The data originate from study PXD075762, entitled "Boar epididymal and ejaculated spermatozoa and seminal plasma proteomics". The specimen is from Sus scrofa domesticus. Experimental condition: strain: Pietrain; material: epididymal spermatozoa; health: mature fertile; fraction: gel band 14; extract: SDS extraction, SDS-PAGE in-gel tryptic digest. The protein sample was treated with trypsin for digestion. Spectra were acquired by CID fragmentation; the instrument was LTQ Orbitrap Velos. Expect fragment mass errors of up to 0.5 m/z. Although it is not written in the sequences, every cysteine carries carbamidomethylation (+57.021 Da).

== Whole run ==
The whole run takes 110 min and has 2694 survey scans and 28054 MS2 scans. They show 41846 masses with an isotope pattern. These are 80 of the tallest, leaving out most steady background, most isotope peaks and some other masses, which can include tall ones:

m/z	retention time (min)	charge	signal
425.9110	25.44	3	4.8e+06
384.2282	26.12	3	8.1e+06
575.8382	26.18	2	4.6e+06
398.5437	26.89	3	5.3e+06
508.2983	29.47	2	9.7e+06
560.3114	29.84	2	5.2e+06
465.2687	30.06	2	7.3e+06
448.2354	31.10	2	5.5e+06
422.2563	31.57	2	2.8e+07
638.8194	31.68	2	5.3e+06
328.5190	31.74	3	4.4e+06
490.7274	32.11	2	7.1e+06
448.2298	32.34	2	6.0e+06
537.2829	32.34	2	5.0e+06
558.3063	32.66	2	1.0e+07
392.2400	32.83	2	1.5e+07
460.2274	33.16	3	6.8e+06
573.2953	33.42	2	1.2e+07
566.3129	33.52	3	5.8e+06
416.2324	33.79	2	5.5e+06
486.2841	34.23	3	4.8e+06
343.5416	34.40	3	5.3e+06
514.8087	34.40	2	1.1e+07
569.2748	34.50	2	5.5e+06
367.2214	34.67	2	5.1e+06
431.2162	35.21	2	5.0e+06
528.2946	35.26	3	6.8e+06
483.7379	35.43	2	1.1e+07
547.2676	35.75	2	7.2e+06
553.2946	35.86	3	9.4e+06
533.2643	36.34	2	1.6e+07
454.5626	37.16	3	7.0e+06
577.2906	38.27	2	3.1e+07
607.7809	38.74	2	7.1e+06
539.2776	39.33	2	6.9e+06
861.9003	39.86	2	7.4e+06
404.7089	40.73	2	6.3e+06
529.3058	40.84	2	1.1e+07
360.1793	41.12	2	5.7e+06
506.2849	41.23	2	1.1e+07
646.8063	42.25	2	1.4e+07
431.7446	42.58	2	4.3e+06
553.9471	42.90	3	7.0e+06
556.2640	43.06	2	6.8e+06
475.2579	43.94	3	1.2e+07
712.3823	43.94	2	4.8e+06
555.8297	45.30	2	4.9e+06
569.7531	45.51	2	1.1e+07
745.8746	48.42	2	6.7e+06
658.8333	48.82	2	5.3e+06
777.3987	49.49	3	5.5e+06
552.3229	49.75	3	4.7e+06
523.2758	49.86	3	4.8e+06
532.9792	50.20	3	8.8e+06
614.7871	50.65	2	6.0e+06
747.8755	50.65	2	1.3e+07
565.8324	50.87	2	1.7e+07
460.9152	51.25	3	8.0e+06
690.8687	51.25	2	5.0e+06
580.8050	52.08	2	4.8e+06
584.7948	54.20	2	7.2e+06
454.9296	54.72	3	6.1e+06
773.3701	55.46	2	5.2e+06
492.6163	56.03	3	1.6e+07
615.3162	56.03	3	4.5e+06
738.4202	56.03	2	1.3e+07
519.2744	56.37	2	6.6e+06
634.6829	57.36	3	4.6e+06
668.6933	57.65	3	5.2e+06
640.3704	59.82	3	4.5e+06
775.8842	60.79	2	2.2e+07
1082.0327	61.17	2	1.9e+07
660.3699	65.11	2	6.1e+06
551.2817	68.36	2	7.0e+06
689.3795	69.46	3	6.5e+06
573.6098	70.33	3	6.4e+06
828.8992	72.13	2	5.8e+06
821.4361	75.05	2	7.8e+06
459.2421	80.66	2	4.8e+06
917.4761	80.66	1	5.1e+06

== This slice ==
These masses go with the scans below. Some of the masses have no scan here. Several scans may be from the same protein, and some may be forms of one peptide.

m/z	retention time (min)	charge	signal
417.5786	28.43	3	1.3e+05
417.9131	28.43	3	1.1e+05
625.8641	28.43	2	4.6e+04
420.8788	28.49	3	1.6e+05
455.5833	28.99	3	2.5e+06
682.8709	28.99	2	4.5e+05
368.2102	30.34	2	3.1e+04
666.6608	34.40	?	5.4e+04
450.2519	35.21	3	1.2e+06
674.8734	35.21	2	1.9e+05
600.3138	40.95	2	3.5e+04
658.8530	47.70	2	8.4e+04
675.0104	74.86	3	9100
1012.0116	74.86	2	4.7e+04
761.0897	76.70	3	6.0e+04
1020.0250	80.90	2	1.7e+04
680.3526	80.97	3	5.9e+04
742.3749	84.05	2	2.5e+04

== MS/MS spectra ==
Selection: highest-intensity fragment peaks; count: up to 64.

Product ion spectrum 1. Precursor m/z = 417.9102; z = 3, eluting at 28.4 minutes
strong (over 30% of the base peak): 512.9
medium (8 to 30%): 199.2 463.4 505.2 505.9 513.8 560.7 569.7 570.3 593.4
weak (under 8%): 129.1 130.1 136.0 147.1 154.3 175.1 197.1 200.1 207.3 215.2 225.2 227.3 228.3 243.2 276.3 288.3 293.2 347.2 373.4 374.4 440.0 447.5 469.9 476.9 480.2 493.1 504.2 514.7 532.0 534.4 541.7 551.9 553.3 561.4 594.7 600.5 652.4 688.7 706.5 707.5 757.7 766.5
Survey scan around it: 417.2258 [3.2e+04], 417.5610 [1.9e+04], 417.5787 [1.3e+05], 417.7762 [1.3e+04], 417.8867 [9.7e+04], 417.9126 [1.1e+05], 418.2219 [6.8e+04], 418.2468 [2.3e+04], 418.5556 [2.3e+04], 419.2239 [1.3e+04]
Annotated peaks: 373.4 = y3, 463.4 = y8^2, 512.9 = y9^2, 569.7 = y10^2, 227.3 = b2, 440.0 = b8^2, 560.7 = y10-H2O^2, 199.2 = a2
Peptide matches:
#1 IIVTSHNIPTR via the M+1 peak, 0.80
#2 IIVTSHN(+0.98)IPTR, 0.10
From: Testis expressed 47 (TEX47, A0A8D0LDA0)

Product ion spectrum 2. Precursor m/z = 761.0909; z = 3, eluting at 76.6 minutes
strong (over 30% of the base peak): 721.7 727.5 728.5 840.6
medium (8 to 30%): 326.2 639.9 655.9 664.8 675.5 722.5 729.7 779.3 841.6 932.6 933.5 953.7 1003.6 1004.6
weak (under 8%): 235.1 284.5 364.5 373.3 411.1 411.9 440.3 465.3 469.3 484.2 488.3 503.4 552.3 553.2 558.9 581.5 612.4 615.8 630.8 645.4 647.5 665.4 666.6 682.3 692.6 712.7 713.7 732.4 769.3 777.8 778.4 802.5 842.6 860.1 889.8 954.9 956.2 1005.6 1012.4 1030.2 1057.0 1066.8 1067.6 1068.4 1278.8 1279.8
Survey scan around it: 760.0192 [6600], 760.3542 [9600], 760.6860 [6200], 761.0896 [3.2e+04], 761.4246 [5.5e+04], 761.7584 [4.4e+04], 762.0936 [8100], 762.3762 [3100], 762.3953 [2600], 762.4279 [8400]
Annotated peaks: 373.3 = y3, 727.5 = y6, 840.6 = y7, 953.7 = y8, 1066.8 = y9, 1278.8 = y11, 639.9 = y11^2, 675.5 = y12^2, 932.6 = b9, 1003.6 = b10, 664.8 = b13^2, 721.7 = b14^2, 612.4 = y5-H2O, 802.5 = b8-NH3, 655.9 = b13-H2O^2, 841.6 = y7+i, 933.5 = b9+i, 1004.6 = b10+i
Peptide matches:
#1 GPGDNLHQIAPDLLLPEQIIK, 0.99
From: Testis expressed 47 (TEX47, A0A8D0LDA0)

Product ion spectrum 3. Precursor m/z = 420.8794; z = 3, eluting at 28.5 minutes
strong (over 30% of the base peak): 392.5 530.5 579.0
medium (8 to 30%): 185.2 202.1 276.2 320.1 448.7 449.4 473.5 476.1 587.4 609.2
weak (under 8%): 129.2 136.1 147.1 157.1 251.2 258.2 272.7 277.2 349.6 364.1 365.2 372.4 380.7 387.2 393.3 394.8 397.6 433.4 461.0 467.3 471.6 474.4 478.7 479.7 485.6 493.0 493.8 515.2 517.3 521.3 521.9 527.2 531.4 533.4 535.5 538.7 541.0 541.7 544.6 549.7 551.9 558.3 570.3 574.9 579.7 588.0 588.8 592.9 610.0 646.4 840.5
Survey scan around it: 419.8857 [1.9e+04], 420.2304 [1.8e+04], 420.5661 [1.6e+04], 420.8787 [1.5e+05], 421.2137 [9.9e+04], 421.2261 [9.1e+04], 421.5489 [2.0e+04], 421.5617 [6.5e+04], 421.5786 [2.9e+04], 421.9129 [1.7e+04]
Annotated peaks: 147.1 = y1, 276.2 = y2, 533.4 = y4, 646.4 = y5, 392.5 = y6^2, 448.7 = y7^2, 530.5 = y8^2, 587.4 = y9^2, 202.1 = b2, 365.2 = b3, 129.2 = y1-H2O, 387.2 = y3-H2O, 185.2 = b2-NH3, 136.1 = Y immonium
Peptide matches:
#1 SNYLHLQEEK, 0.99
From: Testis expressed 47 (TEX47, A0A8D0LDA0)

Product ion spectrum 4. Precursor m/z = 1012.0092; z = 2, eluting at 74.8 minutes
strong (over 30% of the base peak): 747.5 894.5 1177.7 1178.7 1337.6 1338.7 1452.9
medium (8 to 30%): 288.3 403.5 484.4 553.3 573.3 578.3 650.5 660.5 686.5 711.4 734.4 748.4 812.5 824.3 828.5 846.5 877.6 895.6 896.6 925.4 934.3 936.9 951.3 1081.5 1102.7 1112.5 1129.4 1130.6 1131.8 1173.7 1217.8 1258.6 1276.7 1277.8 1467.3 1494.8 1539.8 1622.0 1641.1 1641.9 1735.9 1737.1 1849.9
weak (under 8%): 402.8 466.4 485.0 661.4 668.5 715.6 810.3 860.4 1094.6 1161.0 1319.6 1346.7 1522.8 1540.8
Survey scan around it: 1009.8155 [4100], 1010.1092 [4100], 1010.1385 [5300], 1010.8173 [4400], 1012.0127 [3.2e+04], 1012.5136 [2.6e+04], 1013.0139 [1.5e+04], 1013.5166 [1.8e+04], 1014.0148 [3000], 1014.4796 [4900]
Annotated peaks: 288.3 = y2, 403.5 = y3, 573.3 = y5, 747.5 = y7, 894.5 = y8, 1177.7 = y11, 1337.6 = y12, 1452.9 = y13, 1539.8 = y14, 934.3 = y17^2, 484.4 = b5, 686.5 = b7, 846.5 = b8, 1276.7 = b12, 1735.9 = b17, 1319.6 = y12-H2O, 1522.8 = y14-NH3, 1849.9 = y17-NH3, 466.4 = b5-H2O, 553.3 = b6-H2O, 668.5 = b7-H2O, 828.5 = b8-H2O, 1258.6 = b12-H2O, 1346.7 = b13-NH3, 660.5 = y6 or y12-H2O^2, 877.6 = y16^2 or y8-NH3, 748.4 = y7+i, 895.6 = y8+i, 1178.7 = y11+i, 1277.8 = b12+i, 1338.7 = y12+i, 1540.8 = y14+i, 1737.1 = b17+i
Peptide matches:
#1 GVILTSDCPSVFSSGLDLR, 0.99
From: Enoyl-CoA delta isomerase 1, mitochondrial (ECI1, A0A8D0QJI7)

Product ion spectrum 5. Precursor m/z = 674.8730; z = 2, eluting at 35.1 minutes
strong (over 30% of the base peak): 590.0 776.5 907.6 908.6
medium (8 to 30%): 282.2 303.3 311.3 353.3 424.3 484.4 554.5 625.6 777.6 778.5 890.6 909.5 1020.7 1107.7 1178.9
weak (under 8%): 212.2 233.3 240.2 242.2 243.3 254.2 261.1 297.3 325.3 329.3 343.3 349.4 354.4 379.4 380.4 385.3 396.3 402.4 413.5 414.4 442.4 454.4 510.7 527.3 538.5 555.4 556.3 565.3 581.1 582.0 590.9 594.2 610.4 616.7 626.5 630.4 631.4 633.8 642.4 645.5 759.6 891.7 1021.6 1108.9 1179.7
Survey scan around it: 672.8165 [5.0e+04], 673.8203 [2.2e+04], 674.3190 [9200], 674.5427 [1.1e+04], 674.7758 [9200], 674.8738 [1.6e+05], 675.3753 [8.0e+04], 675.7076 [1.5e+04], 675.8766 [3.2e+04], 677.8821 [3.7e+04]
Annotated peaks: 303.3 = y2, 402.4 = y3, 565.3 = y4, 776.5 = y6, 907.6 = y7, 454.4 = y7^2, 1020.7 = y8, 1107.7 = y9, 554.5 = y9^2, 1178.9 = y10, 590.0 = y10^2, 625.6 = y11^2, 242.2 = b3, 329.3 = b4, 442.4 = b5, 385.3 = y3-NH3, 645.5 = y5-NH3, 890.6 = y7-NH3, 311.3 = b4-H2O, 424.3 = b5-H2O, 414.4 = a5, 777.6 = y6+i, 891.7 = y7-NH3+i, 908.6 = y7+i, 1021.6 = y8+i, 1108.9 = y9+i, 1179.7 = y10+i
Peptide matches:
#1 VAASIMNPYVKR, 0.99
From: ATP synthase peripheral stalk subunit OSCP, mitochondrial (ATP5PO, Q2EN81)

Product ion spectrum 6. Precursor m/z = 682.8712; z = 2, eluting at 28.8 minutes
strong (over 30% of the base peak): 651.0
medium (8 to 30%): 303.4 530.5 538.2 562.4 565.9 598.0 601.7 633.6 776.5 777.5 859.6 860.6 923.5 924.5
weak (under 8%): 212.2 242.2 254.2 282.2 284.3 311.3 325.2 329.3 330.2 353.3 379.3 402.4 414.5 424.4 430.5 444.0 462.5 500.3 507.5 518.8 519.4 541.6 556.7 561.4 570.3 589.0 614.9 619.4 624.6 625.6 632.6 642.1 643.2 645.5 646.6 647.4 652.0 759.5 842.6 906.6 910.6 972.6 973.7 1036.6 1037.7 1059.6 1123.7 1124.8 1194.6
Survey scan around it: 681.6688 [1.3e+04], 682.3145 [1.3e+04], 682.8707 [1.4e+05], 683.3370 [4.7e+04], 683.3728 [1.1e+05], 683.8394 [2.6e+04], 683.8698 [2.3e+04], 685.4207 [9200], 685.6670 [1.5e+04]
Relative to scan 5, this peptide measures about 16.00 Da heavier. The peaks in common include that scan's b3, b4, y2, y3 and y6. Moved by the same mass, divided by the ion's charge: scan 5's y7 to 923.5, y8 to 1036.6, y9 to 1123.7, y9^2 to 562.4, y10 to 1194.6.
Annotated peaks: 303.4 = y2, 402.4 = y3, 776.5 = y6, 923.5 = y7, 1036.6 = y8, 1123.7 = y9, 562.4 = y9^2, 1194.6 = y10, 598.0 = y10^2, 633.6 = y11^2, 242.2 = b3, 329.3 = b4, 645.5 = y5-NH3, 759.5 = y6-NH3, 906.6 = y7-NH3, 311.3 = b4-H2O, 424.4 = b5-H2O, 561.4 = a6, 646.6 = y5-NH3+i, 777.5 = y6+i, 924.5 = y7+i, 1037.7 = y8+i
Peptide matches:
#1 VAASIM(+15.99)NPYVKR, 0.99
From: ATP synthase peripheral stalk subunit OSCP, mitochondrial (ATP5PO, Q2EN81)

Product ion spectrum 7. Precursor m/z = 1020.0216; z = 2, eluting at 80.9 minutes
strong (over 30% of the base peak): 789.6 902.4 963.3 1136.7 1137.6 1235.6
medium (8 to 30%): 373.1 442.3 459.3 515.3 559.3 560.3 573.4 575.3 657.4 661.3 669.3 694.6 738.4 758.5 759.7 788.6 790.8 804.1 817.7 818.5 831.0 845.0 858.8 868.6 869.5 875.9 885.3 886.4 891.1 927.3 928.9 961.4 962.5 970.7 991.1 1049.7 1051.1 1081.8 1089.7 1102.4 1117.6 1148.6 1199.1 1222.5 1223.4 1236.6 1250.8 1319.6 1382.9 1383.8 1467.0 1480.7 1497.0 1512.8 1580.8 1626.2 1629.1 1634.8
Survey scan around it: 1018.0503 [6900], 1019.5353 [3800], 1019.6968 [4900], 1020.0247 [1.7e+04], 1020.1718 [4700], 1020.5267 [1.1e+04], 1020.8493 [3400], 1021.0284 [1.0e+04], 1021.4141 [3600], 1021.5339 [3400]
Annotated peaks: 459.3 = y4, 789.6 = y7, 902.4 = y8, 1049.7 = y9, 1136.7 = y10, 1235.6 = y11, 1382.9 = y12, 1497.0 = y13, 927.3 = y16^2, 657.4 = b6, 1250.8 = b11, 1580.8 = b14, 442.3 = y4-NH3, 886.4 = b8-NH3, 1319.6 = b12-H2O, 1634.8 = b15-NH3, 515.3 = a5, 962.5 = y17^2 or a9, 1236.6 = y11+i, 1383.8 = y12+i
Peptide matches:
#1 DADIQNFVSFISKDAIQK, 0.99
From: Enoyl-CoA delta isomerase 1, mitochondrial (ECI1, A0A8D0QJI7)

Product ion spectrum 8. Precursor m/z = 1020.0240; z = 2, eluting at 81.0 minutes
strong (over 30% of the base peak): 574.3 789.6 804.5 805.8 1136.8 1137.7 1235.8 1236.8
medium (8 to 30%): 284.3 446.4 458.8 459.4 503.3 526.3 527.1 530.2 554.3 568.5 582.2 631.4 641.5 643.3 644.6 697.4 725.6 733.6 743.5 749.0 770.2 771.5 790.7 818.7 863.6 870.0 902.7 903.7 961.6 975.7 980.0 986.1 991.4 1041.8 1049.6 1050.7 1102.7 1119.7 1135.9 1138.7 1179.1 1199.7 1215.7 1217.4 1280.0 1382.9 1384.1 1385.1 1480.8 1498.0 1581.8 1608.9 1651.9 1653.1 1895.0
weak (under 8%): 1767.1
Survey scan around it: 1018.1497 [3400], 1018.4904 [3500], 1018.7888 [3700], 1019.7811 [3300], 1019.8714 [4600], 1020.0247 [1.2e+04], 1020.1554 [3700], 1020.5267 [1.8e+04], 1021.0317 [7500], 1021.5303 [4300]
The same precursor as scan 7 and at about the same time. Shared peaks include scan 7's y4, y7, y8, y9, y10, y11 and y12.
Annotated peaks: 459.4 = y4, 574.3 = y5, 789.6 = y7, 902.7 = y8, 1049.6 = y9, 1136.8 = y10, 1235.8 = y11, 1382.9 = y12, 749.0 = y13^2, 804.5 = b7, 733.6 = b13^2, 1651.9 = b15, 284.3 = b3-H2O, 526.3 = b5-NH3, 790.7 = y7+i, 1236.8 = y11+i, 1653.1 = b15+i
Peptide matches:
#1 DADIQNFVSFISKDAIQK, 0.99
From: Enoyl-CoA delta isomerase 1, mitochondrial (ECI1, A0A8D0QJI7)

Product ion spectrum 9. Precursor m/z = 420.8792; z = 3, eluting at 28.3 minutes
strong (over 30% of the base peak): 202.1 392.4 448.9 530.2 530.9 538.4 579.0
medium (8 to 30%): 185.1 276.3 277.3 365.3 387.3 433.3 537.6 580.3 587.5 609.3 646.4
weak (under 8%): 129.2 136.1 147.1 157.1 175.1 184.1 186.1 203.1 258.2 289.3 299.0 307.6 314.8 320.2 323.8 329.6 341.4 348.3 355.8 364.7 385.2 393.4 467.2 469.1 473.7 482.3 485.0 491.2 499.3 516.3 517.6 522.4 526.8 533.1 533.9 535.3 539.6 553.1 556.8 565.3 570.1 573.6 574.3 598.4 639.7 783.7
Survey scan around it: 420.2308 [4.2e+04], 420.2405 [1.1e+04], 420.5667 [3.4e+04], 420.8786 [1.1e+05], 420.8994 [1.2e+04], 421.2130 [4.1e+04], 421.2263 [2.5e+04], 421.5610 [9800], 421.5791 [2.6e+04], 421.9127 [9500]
The same precursor as scan 3 and at about the same time. Recurring here: scan 3's b3, y1, y2, y5, y6^2, y7^2, y8^2 and y9^2.
Annotated peaks: 147.1 = y1, 276.3 = y2, 646.4 = y5, 392.4 = y6^2, 448.9 = y7^2, 530.2 = y8^2, 587.5 = y9^2, 202.1 = b2, 365.3 = b3, 387.3 = y3-H2O, 185.1 = b2-NH3, 136.1 = Y immonium
Peptide matches:
#1 SNYLHLQEEK, 0.99
From: Testis expressed 47 (TEX47, A0A8D0LDA0)

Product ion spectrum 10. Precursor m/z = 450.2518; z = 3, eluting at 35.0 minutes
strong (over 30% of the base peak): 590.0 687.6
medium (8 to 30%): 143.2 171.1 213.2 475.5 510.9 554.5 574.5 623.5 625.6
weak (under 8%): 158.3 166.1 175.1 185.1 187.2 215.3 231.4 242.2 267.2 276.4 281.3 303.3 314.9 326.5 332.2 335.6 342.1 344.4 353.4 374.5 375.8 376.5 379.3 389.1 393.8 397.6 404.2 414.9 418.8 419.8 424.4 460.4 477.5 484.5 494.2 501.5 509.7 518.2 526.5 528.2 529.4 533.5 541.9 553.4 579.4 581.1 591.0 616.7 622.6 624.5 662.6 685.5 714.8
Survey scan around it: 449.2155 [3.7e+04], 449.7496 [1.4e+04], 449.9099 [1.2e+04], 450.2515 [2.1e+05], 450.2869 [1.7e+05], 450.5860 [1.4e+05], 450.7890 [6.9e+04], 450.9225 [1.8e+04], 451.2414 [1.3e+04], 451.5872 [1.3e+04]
Same neutral mass as scan 5, at another charge and at about the same time. Recurring here: scan 5's y2, y9^2, y10^2 and y11^2.
Annotated peaks: 175.1 = y1, 303.3 = y2, 510.9 = y8^2, 554.5 = y9^2, 590.0 = y10^2, 625.6 = y11^2, 171.1 = b2, 687.6 = b7, 143.2 = a2
Peptide matches:
#1 VAASIMNPYVKR, 0.99
From: ATP synthase peripheral stalk subunit OSCP, mitochondrial (ATP5PO, Q2EN81)

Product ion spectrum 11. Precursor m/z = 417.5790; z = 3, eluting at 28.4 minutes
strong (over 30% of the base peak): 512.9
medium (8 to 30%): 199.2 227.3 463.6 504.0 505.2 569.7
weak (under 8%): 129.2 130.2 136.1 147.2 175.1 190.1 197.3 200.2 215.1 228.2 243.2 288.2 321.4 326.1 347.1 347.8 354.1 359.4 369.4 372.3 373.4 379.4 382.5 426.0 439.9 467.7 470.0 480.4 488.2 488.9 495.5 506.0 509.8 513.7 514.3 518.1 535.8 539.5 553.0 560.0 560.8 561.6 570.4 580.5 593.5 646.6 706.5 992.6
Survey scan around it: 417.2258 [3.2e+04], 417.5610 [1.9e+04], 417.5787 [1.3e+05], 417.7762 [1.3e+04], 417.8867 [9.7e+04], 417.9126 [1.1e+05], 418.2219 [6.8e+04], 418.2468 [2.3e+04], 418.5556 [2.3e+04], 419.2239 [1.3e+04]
Annotated peaks: 373.4 = y3, 463.6 = y8^2, 512.9 = y9^2, 569.7 = y10^2, 227.3 = b2, 439.9 = b8^2, 504.0 = y9-H2O^2, 199.2 = a2
Peptide matches:
#1 IIVTSHNIPTR, 0.99
From: Testis expressed 47 (TEX47, A0A8D0LDA0)

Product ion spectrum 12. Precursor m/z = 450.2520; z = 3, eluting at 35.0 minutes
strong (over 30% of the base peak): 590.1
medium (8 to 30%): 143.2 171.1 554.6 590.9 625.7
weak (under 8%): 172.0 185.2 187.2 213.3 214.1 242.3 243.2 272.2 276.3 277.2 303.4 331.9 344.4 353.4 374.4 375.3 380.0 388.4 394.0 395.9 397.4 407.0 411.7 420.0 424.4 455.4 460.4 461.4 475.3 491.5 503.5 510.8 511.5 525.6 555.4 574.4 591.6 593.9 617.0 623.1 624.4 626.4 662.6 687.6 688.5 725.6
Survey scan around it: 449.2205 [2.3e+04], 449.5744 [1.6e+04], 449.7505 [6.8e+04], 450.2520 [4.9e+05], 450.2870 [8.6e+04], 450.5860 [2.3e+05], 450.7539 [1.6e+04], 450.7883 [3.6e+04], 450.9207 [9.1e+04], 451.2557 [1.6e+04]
Same precursor as scan 10 and at about the same time. The peaks in common include scan 10's b2, b7, y2, y9^2, y10^2 and y11^2.
Annotated peaks: 303.4 = y2, 662.6 = y5, 554.6 = y9^2, 590.1 = y10^2, 625.7 = y11^2, 171.1 = b2, 242.3 = b3, 687.6 = b7, 424.4 = b5-H2O, 143.2 = a2, 688.5 = b7+i
Peptide matches:
#1 VAASIMNPYVKR, 0.99
From: ATP synthase peripheral stalk subunit OSCP, mitochondrial (ATP5PO, Q2EN81)

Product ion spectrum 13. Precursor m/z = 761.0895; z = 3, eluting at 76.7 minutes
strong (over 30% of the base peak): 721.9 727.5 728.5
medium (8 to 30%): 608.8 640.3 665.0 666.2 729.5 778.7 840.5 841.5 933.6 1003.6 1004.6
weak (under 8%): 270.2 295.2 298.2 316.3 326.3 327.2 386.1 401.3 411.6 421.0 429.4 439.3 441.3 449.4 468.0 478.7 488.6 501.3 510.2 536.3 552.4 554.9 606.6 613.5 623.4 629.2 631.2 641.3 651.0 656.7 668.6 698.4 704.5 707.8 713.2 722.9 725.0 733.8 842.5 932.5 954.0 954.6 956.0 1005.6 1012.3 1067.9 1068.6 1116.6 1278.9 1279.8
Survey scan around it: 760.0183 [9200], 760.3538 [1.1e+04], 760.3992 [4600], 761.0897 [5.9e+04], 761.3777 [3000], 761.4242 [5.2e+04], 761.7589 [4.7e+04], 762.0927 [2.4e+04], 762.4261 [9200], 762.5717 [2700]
Same precursor as scan 2 and at about the same time. The peaks in common include that scan's b9, b10, b13^2, y6, y7, y11 and y11^2.
Annotated peaks: 727.5 = y6, 840.5 = y7, 1278.9 = y11, 640.3 = y11^2, 327.2 = b4, 441.3 = b5, 932.5 = b9, 1003.6 = b10, 665.0 = b13^2, 536.3 = b6-H2O, 728.5 = y6+i, 1279.8 = y11+i
Peptide matches:
#1 GPGDNLHQIAPDLLLPEQIIK, 0.99
From: Testis expressed 47 (TEX47, A0A8D0LDA0)

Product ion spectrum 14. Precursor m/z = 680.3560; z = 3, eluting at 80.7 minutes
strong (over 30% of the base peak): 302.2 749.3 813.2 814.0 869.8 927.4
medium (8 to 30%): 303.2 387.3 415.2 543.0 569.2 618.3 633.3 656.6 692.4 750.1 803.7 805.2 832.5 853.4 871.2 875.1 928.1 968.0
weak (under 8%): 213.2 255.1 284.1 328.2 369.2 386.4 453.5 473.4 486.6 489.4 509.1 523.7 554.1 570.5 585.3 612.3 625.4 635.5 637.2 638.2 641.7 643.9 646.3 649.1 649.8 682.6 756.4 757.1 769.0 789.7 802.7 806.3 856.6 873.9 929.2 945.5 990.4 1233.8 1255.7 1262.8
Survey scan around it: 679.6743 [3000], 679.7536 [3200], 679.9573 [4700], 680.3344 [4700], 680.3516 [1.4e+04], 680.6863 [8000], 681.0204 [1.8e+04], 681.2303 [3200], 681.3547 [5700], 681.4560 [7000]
Annotated peaks: 618.3 = y11^2, 749.3 = y13^2, 813.2 = y14^2, 869.8 = y15^2, 927.4 = y16^2, 302.2 = b3, 415.2 = b4, 990.4 = b9, 284.1 = b3-H2O, 387.3 = a4, 569.2 = b10^2 or y10^2
Peptide matches:
#1 DADIQNFVSFISKDAIQK, 0.90
From: Enoyl-CoA delta isomerase 1, mitochondrial (ECI1, A0A8D0QJI7)

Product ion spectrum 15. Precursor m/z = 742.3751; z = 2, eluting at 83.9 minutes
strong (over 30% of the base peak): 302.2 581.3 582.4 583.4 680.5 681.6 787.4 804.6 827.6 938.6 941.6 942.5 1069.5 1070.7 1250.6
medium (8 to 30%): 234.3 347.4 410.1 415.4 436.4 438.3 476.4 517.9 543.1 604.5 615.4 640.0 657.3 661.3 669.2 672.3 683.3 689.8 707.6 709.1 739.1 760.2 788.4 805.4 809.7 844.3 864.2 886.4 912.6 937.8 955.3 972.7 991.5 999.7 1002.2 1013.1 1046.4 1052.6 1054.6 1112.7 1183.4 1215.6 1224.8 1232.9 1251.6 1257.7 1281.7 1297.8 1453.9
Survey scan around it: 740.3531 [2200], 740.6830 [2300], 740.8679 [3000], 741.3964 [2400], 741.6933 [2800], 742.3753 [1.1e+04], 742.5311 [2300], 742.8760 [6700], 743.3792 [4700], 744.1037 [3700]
Against scan 7, this peptide measures about 555.29 Da lighter. Recurring here: that scan's b6 and b11. Shifted by that mass: scan 7's y7 to 234.3 (y2 here), y8 to 347.4 (y3 here), y10 to 581.3 (y5 here), y11 to 680.5 (y6 here), y12 to 827.6 (y7 here).
Annotated peaks: 234.3 = y2, 347.4 = y3, 581.3 = y5, 680.5 = y6, 827.6 = y7, 941.6 = y8, 1069.5 = y9, 1297.8 = y11, 302.2 = b3, 415.4 = b4, 543.1 = b5, 657.3 = b6, 804.6 = b7, 1250.6 = b11, 476.4 = y4-H2O, 1052.6 = y9-NH3, 787.4 = b7-NH3, 886.4 = b8-NH3, 681.6 = y6+i, 788.4 = b7-NH3+i, 942.5 = y8+i, 1251.6 = b11+i
Peptide matches:
#1 DADIQNFVSFISK, 0.99
From: Enoyl-CoA delta isomerase 1, mitochondrial (ECI1, A0A8D0QJI7)

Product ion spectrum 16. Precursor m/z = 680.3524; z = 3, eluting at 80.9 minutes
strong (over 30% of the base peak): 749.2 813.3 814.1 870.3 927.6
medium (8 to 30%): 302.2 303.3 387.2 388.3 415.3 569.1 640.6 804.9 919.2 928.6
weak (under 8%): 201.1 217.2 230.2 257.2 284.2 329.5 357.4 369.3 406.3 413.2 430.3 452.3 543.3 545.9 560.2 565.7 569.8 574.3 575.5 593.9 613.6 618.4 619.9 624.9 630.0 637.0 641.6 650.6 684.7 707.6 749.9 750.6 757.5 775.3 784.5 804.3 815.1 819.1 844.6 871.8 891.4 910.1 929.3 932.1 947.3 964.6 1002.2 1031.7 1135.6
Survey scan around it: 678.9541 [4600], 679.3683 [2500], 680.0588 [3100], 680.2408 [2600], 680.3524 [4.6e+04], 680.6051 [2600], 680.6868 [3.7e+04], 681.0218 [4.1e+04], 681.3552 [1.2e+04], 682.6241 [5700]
The same precursor as scan 14 and at about the same time. The peaks in common include that scan's b3, b4, y13^2 and y14^2.
Annotated peaks: 388.3 = y3, 574.3 = y5, 569.1 = y10^2, 749.2 = y13^2, 813.3 = y14^2, 302.2 = b3, 415.3 = b4, 543.3 = b5, 947.3 = b17^2, 257.2 = y2-H2O, 284.2 = b3-H2O, 387.2 = a4
Peptide matches:
#1 DADIQNFVSFISKDAIQK, 0.99
From: Enoyl-CoA delta isomerase 1, mitochondrial (ECI1, A0A8D0QJI7)

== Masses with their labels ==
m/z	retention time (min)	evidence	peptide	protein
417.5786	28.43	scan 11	IIVTSHNIPTR	TEX47
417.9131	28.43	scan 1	IIVTSHNIPTR via the M+1 peak (uncertain)	TEX47
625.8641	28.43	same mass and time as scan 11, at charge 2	IIVTSHNIPTR	TEX47
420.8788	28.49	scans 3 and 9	SNYLHLQEEK	TEX47
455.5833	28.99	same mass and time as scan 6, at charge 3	VAASIM(+15.99)NPYVKR	ATP5PO
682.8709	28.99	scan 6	VAASIM(+15.99)NPYVKR	ATP5PO
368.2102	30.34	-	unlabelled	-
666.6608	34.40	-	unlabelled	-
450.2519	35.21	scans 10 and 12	VAASIMNPYVKR	ATP5PO
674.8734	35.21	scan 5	VAASIMNPYVKR	ATP5PO
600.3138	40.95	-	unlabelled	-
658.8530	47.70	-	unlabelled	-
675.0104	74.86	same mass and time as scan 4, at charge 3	GVILTSDCPSVFSSGLDLR	ECI1
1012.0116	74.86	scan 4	GVILTSDCPSVFSSGLDLR	ECI1
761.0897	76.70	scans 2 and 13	GPGDNLHQIAPDLLLPEQIIK	TEX47
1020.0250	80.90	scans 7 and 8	DADIQNFVSFISKDAIQK	ECI1
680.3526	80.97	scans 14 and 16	DADIQNFVSFISKDAIQK	ECI1
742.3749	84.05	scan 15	DADIQNFVSFISK	ECI1

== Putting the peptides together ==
- Scans 1, 2, 3, 9, 11 and 13: 3 peptides of Testis expressed 47 (TEX47, A0A8D0LDA0). These scans cover residues 28-37, 131-141 and 195-215 of its 253 residues.
- Scans 4, 7, 8, 14, 15 and 16: 3 peptides of Enoyl-CoA delta isomerase 1, mitochondrial (ECI1, A0A8D0QJI7). These scans cover residues 105-123 and 283-300 of its 314 residues.